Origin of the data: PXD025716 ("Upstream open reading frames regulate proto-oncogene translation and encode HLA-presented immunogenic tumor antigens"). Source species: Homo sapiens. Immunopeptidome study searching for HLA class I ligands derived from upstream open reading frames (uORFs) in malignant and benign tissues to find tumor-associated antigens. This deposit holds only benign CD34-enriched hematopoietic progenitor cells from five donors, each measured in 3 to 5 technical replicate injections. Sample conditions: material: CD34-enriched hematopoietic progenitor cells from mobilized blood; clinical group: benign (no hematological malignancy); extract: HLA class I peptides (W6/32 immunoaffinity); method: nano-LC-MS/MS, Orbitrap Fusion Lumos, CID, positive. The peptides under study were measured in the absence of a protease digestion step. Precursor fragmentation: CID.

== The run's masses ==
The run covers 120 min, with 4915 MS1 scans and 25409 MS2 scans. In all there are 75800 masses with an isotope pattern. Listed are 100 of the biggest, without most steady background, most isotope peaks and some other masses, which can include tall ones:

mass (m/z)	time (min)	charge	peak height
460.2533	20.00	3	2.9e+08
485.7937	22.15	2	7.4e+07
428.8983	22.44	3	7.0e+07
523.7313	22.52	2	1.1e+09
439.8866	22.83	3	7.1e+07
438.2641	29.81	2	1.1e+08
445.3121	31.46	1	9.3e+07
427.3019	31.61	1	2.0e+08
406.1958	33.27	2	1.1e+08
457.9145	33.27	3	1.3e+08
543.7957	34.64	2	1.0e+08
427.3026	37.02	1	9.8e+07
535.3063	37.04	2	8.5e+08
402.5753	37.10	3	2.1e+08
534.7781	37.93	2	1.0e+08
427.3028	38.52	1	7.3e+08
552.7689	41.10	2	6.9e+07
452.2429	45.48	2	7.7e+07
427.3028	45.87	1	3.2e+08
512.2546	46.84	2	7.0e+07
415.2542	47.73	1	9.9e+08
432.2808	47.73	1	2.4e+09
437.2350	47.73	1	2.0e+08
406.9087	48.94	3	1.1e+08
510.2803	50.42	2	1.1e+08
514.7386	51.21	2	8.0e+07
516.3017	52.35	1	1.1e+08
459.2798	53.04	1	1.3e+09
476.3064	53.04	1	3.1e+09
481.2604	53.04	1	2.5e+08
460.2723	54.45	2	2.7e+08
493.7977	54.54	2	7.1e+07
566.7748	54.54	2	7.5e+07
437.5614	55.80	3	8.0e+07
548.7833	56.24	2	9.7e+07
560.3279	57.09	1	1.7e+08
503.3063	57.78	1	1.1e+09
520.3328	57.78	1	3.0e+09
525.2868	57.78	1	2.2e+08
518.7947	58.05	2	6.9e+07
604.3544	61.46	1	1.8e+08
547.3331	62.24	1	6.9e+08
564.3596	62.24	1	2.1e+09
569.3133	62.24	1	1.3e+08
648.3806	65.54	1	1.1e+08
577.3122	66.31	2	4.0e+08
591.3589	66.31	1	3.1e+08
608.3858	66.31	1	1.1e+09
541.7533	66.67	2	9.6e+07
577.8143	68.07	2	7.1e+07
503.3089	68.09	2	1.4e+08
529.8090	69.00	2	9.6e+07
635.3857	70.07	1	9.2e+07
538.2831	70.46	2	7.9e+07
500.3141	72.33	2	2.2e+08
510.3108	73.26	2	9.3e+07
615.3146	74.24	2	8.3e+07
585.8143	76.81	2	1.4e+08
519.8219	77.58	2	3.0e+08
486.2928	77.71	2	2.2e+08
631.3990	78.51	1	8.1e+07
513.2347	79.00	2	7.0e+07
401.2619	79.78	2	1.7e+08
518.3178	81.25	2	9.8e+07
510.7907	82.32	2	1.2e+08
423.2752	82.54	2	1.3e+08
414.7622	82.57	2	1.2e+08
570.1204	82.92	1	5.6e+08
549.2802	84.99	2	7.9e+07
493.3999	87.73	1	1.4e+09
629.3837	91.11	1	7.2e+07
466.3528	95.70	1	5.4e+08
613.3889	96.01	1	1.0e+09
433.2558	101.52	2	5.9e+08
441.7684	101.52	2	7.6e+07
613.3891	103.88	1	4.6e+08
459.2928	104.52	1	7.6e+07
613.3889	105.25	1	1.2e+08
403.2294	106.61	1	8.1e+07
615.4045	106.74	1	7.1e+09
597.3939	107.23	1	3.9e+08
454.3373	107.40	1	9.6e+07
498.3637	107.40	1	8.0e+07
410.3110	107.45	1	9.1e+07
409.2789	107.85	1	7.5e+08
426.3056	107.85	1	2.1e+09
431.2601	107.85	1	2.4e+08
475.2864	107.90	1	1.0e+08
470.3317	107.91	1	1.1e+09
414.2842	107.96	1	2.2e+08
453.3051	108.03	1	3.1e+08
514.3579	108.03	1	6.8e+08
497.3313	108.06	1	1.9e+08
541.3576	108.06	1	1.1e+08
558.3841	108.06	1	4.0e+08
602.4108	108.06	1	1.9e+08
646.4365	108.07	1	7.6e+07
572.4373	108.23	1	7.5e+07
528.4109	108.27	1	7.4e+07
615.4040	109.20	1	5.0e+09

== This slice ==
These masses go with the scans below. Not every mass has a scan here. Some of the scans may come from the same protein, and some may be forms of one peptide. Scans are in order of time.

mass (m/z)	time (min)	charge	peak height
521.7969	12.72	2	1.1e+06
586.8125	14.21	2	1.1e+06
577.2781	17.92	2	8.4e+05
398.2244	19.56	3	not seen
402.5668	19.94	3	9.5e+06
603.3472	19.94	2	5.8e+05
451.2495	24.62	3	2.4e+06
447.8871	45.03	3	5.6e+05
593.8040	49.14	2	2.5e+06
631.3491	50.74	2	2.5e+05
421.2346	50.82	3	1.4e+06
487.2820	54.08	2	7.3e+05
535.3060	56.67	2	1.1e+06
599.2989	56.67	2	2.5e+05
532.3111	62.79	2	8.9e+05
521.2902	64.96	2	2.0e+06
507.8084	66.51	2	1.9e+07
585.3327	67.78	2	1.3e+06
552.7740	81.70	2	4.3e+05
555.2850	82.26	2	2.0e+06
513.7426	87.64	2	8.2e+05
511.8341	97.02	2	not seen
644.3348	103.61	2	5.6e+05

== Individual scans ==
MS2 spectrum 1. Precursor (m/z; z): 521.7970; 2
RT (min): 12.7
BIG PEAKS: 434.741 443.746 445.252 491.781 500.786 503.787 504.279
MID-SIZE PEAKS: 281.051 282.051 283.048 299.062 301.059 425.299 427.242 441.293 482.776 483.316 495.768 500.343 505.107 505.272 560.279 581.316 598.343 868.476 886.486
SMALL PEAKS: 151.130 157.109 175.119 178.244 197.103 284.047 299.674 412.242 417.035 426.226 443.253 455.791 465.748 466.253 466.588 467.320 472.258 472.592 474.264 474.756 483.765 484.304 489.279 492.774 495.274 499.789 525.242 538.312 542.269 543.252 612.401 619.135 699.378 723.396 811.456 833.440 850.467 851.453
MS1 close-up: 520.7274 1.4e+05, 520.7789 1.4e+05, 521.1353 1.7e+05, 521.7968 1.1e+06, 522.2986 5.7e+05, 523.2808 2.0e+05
Fragment annotation: 175.119: y1, 445.252: y4, 560.279: y5, 483.316: b4, 598.343: b5, 299.674: b5(2+), 868.476: b8, 434.741: b8(2+), 157.109: y1-H2O, 427.242: y4-H2O, 542.269: y5-H2O, 543.252: y5-NH3, 811.456: y7-H2O, 197.103: b2-NH3, 581.316: b5-NH3, 723.396: b7-NH3, 850.467: b8-H2O, 851.453: b8-NH3, 426.226: b8-NH3(2+)
Sequences that fit: {"GRLRDAAQR": 0.90}

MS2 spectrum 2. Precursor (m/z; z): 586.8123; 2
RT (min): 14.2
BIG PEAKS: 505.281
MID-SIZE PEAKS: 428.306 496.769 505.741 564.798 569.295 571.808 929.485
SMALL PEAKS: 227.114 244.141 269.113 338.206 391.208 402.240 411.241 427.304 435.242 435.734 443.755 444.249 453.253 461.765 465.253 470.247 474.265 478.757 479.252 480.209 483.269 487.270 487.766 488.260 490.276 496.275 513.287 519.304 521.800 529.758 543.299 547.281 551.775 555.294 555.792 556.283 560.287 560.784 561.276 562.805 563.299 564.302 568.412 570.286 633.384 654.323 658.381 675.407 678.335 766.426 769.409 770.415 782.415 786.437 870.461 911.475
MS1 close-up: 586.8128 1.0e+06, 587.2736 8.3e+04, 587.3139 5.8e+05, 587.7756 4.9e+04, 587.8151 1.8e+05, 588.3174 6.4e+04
Fragment annotation: 269.113: y2, 654.323: y5, 782.415: y6, 929.485: y7, 543.299: y8(2+), 244.141: b2, 391.208: b3, 519.304: b4, 675.407: b5, 338.206: b5(2+), 402.240: b6(2+), 496.275: b8(2+), 480.209: y4-H2O, 911.475: y7-H2O, 227.114: b2-NH3, 658.381: b5-NH3, 786.437: b6-NH3, 443.755: b7-H2O(2+), 444.249: b7-NH3(2+), 487.270: b8-H2O(2+), 487.766: b8-NH3(2+)
Sequences that fit: {"SRFKRQTSY": 0.99}

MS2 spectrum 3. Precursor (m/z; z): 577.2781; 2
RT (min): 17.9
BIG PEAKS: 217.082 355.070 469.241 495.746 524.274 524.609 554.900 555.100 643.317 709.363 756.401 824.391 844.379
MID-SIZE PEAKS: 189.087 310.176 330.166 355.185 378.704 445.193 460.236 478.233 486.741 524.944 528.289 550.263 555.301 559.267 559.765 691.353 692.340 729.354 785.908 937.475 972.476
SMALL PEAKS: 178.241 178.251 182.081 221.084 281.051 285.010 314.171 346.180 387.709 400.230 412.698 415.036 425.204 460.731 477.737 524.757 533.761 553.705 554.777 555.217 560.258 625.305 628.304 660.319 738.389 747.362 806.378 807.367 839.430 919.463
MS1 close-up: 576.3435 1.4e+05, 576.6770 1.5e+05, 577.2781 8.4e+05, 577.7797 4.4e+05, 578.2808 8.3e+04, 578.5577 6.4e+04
Fragment annotation: 182.081: y1, 310.176: y2, 425.204: y3, 709.363: y5, 355.185: y5(2+), 824.391: y6, 412.698: y6(2+), 937.475: y7, 469.241: y7(2+), 533.761: y8(2+), 217.082: b2, 330.166: b3, 445.193: b4, 729.354: b6, 844.379: b7, 972.476: b8, 486.741: b8(2+), 691.353: y5-H2O, 692.340: y5-NH3, 346.180: y5-H2O(2+), 806.378: y6-H2O, 807.367: y6-NH3, 919.463: y7-H2O, 460.236: y7-H2O(2+), 460.731: y7-NH3(2+), 524.757: y8-H2O(2+), 477.737: b8-H2O(2+), 478.233: b8-NH3(2+), 189.087: a2, 400.230: int. RDK, 528.289: int. QRDK
Sequences that fit: {"SEIDQRDKY": 0.99}

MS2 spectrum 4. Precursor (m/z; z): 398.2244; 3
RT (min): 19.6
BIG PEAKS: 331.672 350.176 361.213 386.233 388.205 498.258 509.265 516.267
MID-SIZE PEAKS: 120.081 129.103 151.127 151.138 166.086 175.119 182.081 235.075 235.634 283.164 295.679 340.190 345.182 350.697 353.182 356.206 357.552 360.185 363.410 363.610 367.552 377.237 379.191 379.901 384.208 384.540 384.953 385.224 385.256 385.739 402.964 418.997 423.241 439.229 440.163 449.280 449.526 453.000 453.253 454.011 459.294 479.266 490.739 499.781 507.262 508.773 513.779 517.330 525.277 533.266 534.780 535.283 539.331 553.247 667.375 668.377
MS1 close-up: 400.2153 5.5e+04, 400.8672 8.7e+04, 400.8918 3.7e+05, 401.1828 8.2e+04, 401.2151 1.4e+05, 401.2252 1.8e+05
Fragment annotation: none
Sequences that fit: unknown

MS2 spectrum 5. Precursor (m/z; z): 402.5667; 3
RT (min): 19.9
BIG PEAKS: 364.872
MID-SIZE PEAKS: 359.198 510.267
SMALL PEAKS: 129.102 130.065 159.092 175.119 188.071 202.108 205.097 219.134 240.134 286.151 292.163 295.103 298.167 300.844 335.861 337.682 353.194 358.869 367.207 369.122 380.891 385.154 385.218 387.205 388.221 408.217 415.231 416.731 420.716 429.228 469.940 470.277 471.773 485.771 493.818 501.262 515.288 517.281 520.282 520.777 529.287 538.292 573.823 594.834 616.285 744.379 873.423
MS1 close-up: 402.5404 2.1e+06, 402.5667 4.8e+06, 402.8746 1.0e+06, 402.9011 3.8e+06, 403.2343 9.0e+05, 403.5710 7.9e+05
Fragment annotation: 219.134: y2, 429.228: b6-NH3(2+), 485.771: b7-NH3(2+), 529.287: b8-NH3(2+)
Sequences that fit: {"RRYNQRISL": 0.60}

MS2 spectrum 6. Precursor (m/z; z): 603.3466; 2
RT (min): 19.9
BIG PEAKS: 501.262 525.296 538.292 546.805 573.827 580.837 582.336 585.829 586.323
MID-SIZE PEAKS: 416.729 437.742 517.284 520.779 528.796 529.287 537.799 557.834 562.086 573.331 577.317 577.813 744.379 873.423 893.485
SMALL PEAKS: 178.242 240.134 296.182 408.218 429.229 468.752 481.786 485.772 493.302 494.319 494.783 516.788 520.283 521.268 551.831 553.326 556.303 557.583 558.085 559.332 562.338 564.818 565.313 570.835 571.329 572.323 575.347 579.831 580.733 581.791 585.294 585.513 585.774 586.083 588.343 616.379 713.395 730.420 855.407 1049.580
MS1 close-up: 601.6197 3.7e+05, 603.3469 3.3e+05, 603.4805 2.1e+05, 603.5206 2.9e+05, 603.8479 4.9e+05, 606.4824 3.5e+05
Fragment annotation: 616.379: y5, 730.420: y6, 893.485: y7, 1049.580: y8, 525.296: y8(2+), 437.742: b6(2+), 537.799: b8(2+), 713.395: y6-NH3, 516.788: y8-NH3(2+), 296.182: b2-NH3, 429.229: b6-NH3(2+), 485.772: b7-NH3(2+), 528.796: b8-H2O(2+), 529.287: b8-NH3(2+)
Sequences that fit: {"RRYNQRISL": 0.99}

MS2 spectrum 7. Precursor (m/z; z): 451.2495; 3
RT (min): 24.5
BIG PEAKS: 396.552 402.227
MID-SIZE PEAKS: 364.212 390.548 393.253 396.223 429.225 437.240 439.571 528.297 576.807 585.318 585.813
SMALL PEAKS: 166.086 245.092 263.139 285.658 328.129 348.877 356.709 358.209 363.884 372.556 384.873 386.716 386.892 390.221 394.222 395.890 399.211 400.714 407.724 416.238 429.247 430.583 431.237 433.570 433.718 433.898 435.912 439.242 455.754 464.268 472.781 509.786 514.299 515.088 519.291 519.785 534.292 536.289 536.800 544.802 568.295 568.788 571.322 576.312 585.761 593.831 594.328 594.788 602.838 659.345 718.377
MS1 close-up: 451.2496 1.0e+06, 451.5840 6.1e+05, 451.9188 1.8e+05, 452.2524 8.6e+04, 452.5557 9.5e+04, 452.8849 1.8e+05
Fragment annotation: 166.086: y1, 534.292: y8(2+), 416.238: b6(2+), 472.781: b7(2+), 593.831: b9(2+), 407.724: b6-NH3(2+), 464.268: b7-NH3(2+), 528.297: b8-NH3(2+), 585.318: b9-NH3(2+), 594.328: b9(2+) isotope
Sequences that fit: {"QRFRSRLQNF": 0.90}

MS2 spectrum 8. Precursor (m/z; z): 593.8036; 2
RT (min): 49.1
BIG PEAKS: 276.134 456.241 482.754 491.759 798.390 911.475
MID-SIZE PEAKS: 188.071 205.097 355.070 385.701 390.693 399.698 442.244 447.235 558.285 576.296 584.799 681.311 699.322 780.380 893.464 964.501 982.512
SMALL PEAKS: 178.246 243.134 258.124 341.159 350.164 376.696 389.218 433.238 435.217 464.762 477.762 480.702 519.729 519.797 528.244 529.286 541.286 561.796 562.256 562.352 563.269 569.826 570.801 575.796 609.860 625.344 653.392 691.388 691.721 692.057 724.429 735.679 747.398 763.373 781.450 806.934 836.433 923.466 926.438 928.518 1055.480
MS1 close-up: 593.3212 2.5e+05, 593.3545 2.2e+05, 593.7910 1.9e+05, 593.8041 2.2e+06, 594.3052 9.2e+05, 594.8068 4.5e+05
Fragment annotation: 205.097: y1, 276.134: y2, 389.218: y3, 625.344: y5, 781.450: y6, 928.518: y7, 464.762: y7(2+), 529.286: y8(2+), 699.322: b5, 350.164: b5(2+), 798.390: b6, 399.698: b6(2+), 911.475: b7, 456.241: b7(2+), 982.512: b8, 491.759: b8(2+), 258.124: y2-H2O, 681.311: b5-H2O, 341.159: b5-H2O(2+), 780.380: b6-H2O, 390.693: b6-H2O(2+), 893.464: b7-H2O, 447.235: b7-H2O(2+), 964.501: b8-H2O, 482.754: b8-H2O(2+), 584.799: parent-H2O(2+)
Sequences that fit: {"EEFRHVIAW": 0.99}

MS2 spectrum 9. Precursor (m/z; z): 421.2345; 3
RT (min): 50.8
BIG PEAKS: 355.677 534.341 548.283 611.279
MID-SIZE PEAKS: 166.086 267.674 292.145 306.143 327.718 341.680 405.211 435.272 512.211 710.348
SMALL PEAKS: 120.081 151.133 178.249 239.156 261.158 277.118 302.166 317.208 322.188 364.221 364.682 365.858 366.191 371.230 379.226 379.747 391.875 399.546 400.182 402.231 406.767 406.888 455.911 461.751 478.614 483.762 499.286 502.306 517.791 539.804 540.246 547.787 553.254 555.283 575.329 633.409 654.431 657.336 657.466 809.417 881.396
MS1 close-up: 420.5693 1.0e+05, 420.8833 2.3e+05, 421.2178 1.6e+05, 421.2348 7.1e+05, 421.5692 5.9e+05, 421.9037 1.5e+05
Fragment annotation: 166.086: y1, 322.188: y2, 435.272: y3, 534.341: y4, 267.674: y4(2+), 633.409: y5, 317.208: y5(2+), 502.306: y8(2+), 364.682: b6(2+), 512.211: b4-H2O, 611.279: b5-H2O, 306.143: b5-H2O(2+), 710.348: b6-H2O, 355.677: b6-H2O(2+), 809.417: b7-H2O, 405.211: b7-H2O(2+), 461.751: b8-H2O(2+), 539.804: b9-H2O(2+), 120.081: imm F
Sequences that fit: {"EEDRVVVIRF": 0.99}

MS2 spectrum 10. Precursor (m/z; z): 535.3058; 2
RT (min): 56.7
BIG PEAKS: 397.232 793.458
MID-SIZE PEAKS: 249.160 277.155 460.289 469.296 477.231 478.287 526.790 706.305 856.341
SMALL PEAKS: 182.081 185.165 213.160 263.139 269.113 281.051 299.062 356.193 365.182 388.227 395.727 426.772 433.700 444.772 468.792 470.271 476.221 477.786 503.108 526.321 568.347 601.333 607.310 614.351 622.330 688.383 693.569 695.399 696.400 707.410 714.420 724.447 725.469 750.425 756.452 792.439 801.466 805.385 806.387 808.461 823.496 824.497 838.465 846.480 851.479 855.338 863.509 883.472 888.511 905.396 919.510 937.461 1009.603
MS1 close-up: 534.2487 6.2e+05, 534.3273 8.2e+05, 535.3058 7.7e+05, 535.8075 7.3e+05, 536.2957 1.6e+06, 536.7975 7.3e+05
Fragment annotation: 356.193: y3, 568.347: y5, 696.400: y6, 793.458: y7, 397.232: y7(2+), 277.155: b2, 601.333: b5, 714.420: b6, 851.479: b7, 388.227: y7-H2O(2+), 249.160: a2, 526.790: parent-NH3(2+), 185.165: int. VL-CO, 213.160: int. VL
Sequences that fit: {"IYPQVLHSL": 0.99}

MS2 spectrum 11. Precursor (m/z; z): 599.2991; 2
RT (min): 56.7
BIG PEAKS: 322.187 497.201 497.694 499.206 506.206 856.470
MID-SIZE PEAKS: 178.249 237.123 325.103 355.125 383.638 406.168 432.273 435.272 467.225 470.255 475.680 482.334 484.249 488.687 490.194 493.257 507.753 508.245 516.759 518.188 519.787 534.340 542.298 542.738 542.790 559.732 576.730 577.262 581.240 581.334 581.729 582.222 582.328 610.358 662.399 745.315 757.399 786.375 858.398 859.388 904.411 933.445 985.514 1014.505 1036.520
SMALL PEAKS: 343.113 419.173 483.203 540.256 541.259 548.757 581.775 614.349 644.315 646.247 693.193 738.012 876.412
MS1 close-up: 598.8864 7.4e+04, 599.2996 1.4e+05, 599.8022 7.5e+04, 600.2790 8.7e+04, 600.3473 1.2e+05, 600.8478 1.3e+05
Fragment annotation: 322.187: y2, 435.272: y3, 534.340: y4, 662.399: y5, 470.255: y7(2+), 876.412: b7, 516.759: b8(2+), 355.125: b3-H2O, 518.188: b4-H2O, 646.247: b5-H2O, 745.315: b6-H2O, 858.398: b7-H2O, 859.388: b7-NH3, 1014.505: b8-H2O, 507.753: b8-H2O(2+), 508.245: b8-NH3(2+)
Sequences that fit: {"EENYQVLRF": 0.99}

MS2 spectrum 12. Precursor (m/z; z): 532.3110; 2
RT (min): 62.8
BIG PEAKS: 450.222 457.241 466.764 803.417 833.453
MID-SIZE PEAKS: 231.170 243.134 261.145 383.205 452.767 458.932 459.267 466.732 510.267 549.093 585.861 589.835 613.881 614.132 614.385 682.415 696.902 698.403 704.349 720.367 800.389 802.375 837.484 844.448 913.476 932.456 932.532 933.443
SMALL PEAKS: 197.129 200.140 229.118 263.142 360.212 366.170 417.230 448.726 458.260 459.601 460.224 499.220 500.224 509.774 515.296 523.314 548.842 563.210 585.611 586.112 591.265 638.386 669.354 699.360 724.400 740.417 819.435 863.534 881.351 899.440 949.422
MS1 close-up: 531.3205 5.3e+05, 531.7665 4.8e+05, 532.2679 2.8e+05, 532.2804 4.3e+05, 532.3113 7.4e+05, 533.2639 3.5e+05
Fragment annotation: 231.170: y2, 863.534: y7, 720.367: b6, 833.453: b7, 417.230: b7(2+), 466.764: b8(2+)
Sequences that fit: {"AESRYLLVL": 0.95}
Looks chimeric with: KMAEMLVEL (2+, m/z 532.28): 261.145: y2, 360.212: y3, 460.224: b4, 591.265: b5, 704.349: b6, 803.417: b7, 932.456: b8

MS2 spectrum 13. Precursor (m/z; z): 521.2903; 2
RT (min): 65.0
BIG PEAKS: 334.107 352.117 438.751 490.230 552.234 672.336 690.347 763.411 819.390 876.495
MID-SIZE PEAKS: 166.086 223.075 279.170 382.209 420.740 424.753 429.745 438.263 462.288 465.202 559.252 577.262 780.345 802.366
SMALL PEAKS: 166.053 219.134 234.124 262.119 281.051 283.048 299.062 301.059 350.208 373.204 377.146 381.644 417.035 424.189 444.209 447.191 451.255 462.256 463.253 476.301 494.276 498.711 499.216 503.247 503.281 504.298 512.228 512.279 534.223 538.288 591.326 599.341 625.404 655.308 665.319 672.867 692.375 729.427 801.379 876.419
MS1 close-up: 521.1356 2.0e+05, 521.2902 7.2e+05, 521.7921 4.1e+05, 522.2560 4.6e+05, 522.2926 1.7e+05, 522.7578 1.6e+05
Fragment annotation: 166.086: y1, 279.170: y2, 350.208: y3, 451.255: y4, 538.288: y5, 504.298: b4, 591.326: b5, 692.375: b6, 763.411: b7, 382.209: b7(2+), 876.495: b8, 438.751: b8(2+), 373.204: b7-H2O(2+), 429.745: b8-H2O(2+), 476.301: a4
Sequences that fit: {"SRIFSTALF": 0.99}
Looks chimeric with: NFDLSIEGM[Oxidation] (2+, m/z 521.23): 166.053: y1, 223.075: y2, 262.119: b2, 352.117: y3, 377.146: b3, 465.202: y4, 490.230: b4, 552.234: y5, 577.262: b5, 665.319: y6, 690.347: b6, 780.345: y7, 819.390: b7

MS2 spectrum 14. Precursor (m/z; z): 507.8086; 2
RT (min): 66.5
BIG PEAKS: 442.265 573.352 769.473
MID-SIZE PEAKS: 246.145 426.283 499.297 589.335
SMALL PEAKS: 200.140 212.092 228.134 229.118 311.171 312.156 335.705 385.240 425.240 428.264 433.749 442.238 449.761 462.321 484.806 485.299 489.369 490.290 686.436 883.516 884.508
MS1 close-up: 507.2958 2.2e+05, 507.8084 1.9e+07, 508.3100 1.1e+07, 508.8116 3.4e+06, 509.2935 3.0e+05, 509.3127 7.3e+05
Fragment annotation: 246.145: y2, 442.265: y4, 589.335: y5, 426.283: b4, 573.352: b5, 335.705: b6(2+), 769.473: b7, 385.240: b7(2+), 883.516: b8, 228.134: y2-H2O, 229.118: y2-NH3, 425.240: y4-NH3, 433.749: b8-NH3(2+), 499.297: parent-NH3(2+), 311.171: int. PVN
Sequences that fit: {"GRVLFPVNL": 0.99}

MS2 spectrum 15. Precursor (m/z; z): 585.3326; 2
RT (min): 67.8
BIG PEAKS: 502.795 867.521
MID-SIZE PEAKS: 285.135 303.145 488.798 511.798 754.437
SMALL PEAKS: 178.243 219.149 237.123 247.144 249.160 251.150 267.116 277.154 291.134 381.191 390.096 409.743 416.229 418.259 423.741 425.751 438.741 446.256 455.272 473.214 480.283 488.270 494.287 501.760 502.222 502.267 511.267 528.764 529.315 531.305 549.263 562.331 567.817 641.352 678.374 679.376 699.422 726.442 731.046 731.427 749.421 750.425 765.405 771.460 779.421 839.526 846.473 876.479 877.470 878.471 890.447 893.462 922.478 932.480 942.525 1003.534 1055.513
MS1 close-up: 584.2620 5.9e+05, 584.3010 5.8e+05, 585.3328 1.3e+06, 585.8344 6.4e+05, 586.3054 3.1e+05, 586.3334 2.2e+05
Fragment annotation: 303.145: y2, 416.229: y3, 529.315: y4, 942.525: y7, 455.272: b4, 641.352: b5, 754.437: b6, 867.521: b7, 502.795: b8(2+), 285.135: y2-H2O, 425.751: b7-NH3(2+), 726.442: a6, 839.526: a7, 251.150: int. LH
Sequences that fit: {"ARLNWILHF": 0.99}

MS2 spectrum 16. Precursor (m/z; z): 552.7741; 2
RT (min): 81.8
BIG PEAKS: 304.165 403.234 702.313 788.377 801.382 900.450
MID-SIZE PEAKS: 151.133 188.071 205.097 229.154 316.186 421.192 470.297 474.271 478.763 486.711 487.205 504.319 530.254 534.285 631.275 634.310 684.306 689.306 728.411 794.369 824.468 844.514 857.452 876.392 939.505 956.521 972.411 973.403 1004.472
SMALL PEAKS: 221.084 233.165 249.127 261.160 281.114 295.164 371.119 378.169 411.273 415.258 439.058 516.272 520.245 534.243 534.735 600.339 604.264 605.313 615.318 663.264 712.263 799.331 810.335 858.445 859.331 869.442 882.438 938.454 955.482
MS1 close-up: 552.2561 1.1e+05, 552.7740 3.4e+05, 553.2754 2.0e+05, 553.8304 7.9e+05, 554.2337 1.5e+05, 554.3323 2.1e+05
Fragment annotation: 205.097: y1, 304.165: y2, 403.234: y3, 474.271: y4, 605.313: y5, 631.275: b5, 702.313: b6, 801.382: b7, 900.450: b8, 684.306: b6-H2O, 882.438: b8-H2O
Sequences that fit: {"EEIQMAVVW": 0.99}

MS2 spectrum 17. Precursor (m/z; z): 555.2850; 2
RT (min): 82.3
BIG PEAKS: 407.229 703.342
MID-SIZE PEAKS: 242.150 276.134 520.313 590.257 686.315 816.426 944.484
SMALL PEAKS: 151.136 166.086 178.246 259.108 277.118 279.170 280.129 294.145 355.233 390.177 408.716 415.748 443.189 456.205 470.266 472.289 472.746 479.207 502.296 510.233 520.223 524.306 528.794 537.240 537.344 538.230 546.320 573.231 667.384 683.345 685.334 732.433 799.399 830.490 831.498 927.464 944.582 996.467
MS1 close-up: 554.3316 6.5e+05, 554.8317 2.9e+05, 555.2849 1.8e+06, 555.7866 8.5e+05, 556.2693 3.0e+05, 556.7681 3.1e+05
Fragment annotation: 166.086: y1, 294.145: y2, 407.229: y3, 520.313: y4, 667.384: y5, 443.189: b4, 590.257: b5, 703.342: b6, 816.426: b7, 944.484: b8, 276.134: y2-H2O, 277.118: y2-NH3, 573.231: b5-NH3, 685.334: b6-H2O, 686.315: b6-NH3, 799.399: b7-NH3, 927.464: b8-NH3, 242.150: int. IQ, 355.233: int. IIQ, 390.177: int. QNF
Sequences that fit: {"AEQNFIIQF": 0.98}

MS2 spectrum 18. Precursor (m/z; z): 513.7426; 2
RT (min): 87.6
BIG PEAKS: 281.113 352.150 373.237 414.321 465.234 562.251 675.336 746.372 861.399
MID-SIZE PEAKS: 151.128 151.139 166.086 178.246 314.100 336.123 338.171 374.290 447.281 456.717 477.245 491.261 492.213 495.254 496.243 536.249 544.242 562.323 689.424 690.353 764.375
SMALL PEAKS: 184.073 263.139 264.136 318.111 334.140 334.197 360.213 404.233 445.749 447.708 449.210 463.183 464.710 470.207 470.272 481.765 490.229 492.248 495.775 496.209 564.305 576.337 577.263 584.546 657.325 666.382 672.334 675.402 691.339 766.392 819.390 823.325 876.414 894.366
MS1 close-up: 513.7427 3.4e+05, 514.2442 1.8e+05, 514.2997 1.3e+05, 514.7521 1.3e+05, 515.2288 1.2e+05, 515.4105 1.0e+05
Fragment annotation: 166.086: y1, 281.113: y2, 352.150: y3, 465.234: y4, 564.305: y5, 463.183: b4, 562.251: b5, 675.336: b6, 746.372: b7, 861.399: b8, 334.140: y3-H2O, 544.242: b5-H2O, 657.325: b6-H2O
Sequences that fit: {"EFDAVLADF": 0.99}

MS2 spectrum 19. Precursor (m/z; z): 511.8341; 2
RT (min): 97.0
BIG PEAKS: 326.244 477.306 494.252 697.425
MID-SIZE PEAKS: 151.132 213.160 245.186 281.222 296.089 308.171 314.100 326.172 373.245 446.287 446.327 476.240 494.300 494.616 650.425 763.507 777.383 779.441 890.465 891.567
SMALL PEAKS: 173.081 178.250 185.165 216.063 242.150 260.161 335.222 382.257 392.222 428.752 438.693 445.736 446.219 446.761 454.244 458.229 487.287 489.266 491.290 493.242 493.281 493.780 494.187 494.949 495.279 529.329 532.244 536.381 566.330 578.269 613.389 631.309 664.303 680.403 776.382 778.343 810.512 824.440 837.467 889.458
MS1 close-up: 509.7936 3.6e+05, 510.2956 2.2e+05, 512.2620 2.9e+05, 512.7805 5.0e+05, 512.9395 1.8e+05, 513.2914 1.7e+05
Fragment annotation: 260.161: y2, 373.245: y3, 487.287: y4, 697.425: y6, 810.512: y7, 213.160: b2, 326.244: b3, 536.381: b5, 650.425: b6, 763.507: b7, 891.567: b8, 242.150: y2-H2O, 680.403: y6-NH3, 185.165: a2, 566.330: int. PLNLQ
Sequences that fit: {"VLLPLNLQL": 0.99}

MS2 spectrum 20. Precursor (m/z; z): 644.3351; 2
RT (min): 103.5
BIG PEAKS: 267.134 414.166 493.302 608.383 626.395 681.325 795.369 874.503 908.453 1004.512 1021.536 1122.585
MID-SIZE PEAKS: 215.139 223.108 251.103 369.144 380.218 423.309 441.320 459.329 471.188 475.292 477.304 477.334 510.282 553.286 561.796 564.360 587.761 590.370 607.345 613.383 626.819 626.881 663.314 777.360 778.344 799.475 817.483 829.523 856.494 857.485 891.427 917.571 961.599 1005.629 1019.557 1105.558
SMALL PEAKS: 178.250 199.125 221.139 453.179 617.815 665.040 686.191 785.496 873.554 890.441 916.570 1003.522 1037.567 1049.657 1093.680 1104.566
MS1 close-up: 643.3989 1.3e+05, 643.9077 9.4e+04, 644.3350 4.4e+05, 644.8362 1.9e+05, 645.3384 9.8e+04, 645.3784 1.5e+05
Fragment annotation: 267.134: y2, 380.218: y3, 493.302: y4, 607.345: y5, 817.483: y7, 874.503: y8, 1037.567: y9, 251.103: b2, 414.166: b3, 471.188: b4, 681.325: b6, 795.369: b7, 908.453: b8, 1021.536: b9, 1122.585: b10, 475.292: y4-H2O, 799.475: y7-H2O, 856.494: y8-H2O, 857.485: y8-NH3, 1019.557: y9-H2O, 453.179: b4-H2O, 663.314: b6-H2O, 777.360: b7-H2O, 778.344: b7-NH3, 890.441: b8-H2O, 891.427: b8-NH3, 1003.522: b9-H2O, 1004.512: b9-NH3, 1104.566: b10-H2O, 1105.558: b10-NH3, 223.108: a2, 215.139: int. LT
Sequences that fit: {"SYYGPLNLLTF": 0.99}

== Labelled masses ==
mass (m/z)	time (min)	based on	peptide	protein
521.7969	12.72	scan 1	GRLRDAAQR	RNF213
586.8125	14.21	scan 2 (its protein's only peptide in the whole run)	SRFKRQTSY	CD1D (rests on one peptide)
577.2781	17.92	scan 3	SEIDQRDKY	WASHC4
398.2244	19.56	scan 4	not assigned	-
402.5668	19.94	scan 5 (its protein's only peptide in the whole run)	RRYNQRISL (uncertain)	ABRAXAS2, if the peptide is right (rests on one peptide)
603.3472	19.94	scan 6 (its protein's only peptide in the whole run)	RRYNQRISL	ABRAXAS2 (rests on one peptide)
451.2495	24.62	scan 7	QRFRSRLQNF	RNF213
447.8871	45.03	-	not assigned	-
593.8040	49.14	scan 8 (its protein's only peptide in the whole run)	EEFRHVIAW	ETV3L (or a close relative) (rests on one peptide)
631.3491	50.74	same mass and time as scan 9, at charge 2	EEDRVVVIRF	TXNL4A
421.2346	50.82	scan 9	EEDRVVVIRF	TXNL4A
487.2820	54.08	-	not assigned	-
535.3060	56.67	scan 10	IYPQVLHSL	RNF213
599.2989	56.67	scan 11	EENYQVLRF	ARHGAP1
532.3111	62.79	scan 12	AESRYLLVL	RNF213
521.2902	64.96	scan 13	SRIFSTALF	RNF213
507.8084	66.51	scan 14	GRVLFPVNL	CR1
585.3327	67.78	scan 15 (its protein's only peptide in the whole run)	ARLNWILHF	HACL1 (rests on one peptide)
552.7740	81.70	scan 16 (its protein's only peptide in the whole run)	EEIQMAVVW	NEPRO (rests on one peptide)
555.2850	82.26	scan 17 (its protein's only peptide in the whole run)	AEQNFIIQF	CLEC4D (rests on one peptide)
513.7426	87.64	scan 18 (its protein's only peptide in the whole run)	EFDAVLADF	RGCC (rests on one peptide)
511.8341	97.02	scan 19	VLLPLNLQL	CR1
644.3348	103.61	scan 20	SYYGPLNLLTF	DEGS1

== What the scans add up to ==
- Scans 1, 7, 10, 12 and 13: 5 peptides of E3 ubiquitin-protein ligase RNF213 (RNF213, Q63HN8). These scans cover residues 3037-3045, 3819-3828, 3834-3842, 3921-3929 and 4101-4109 of its 5207 residues.
- Scans 14 and 19: 2 peptides of Complement receptor type 1 (CR1, P17927). These scans cover residues 368-376 and 1723-1731 of its 2039 residues.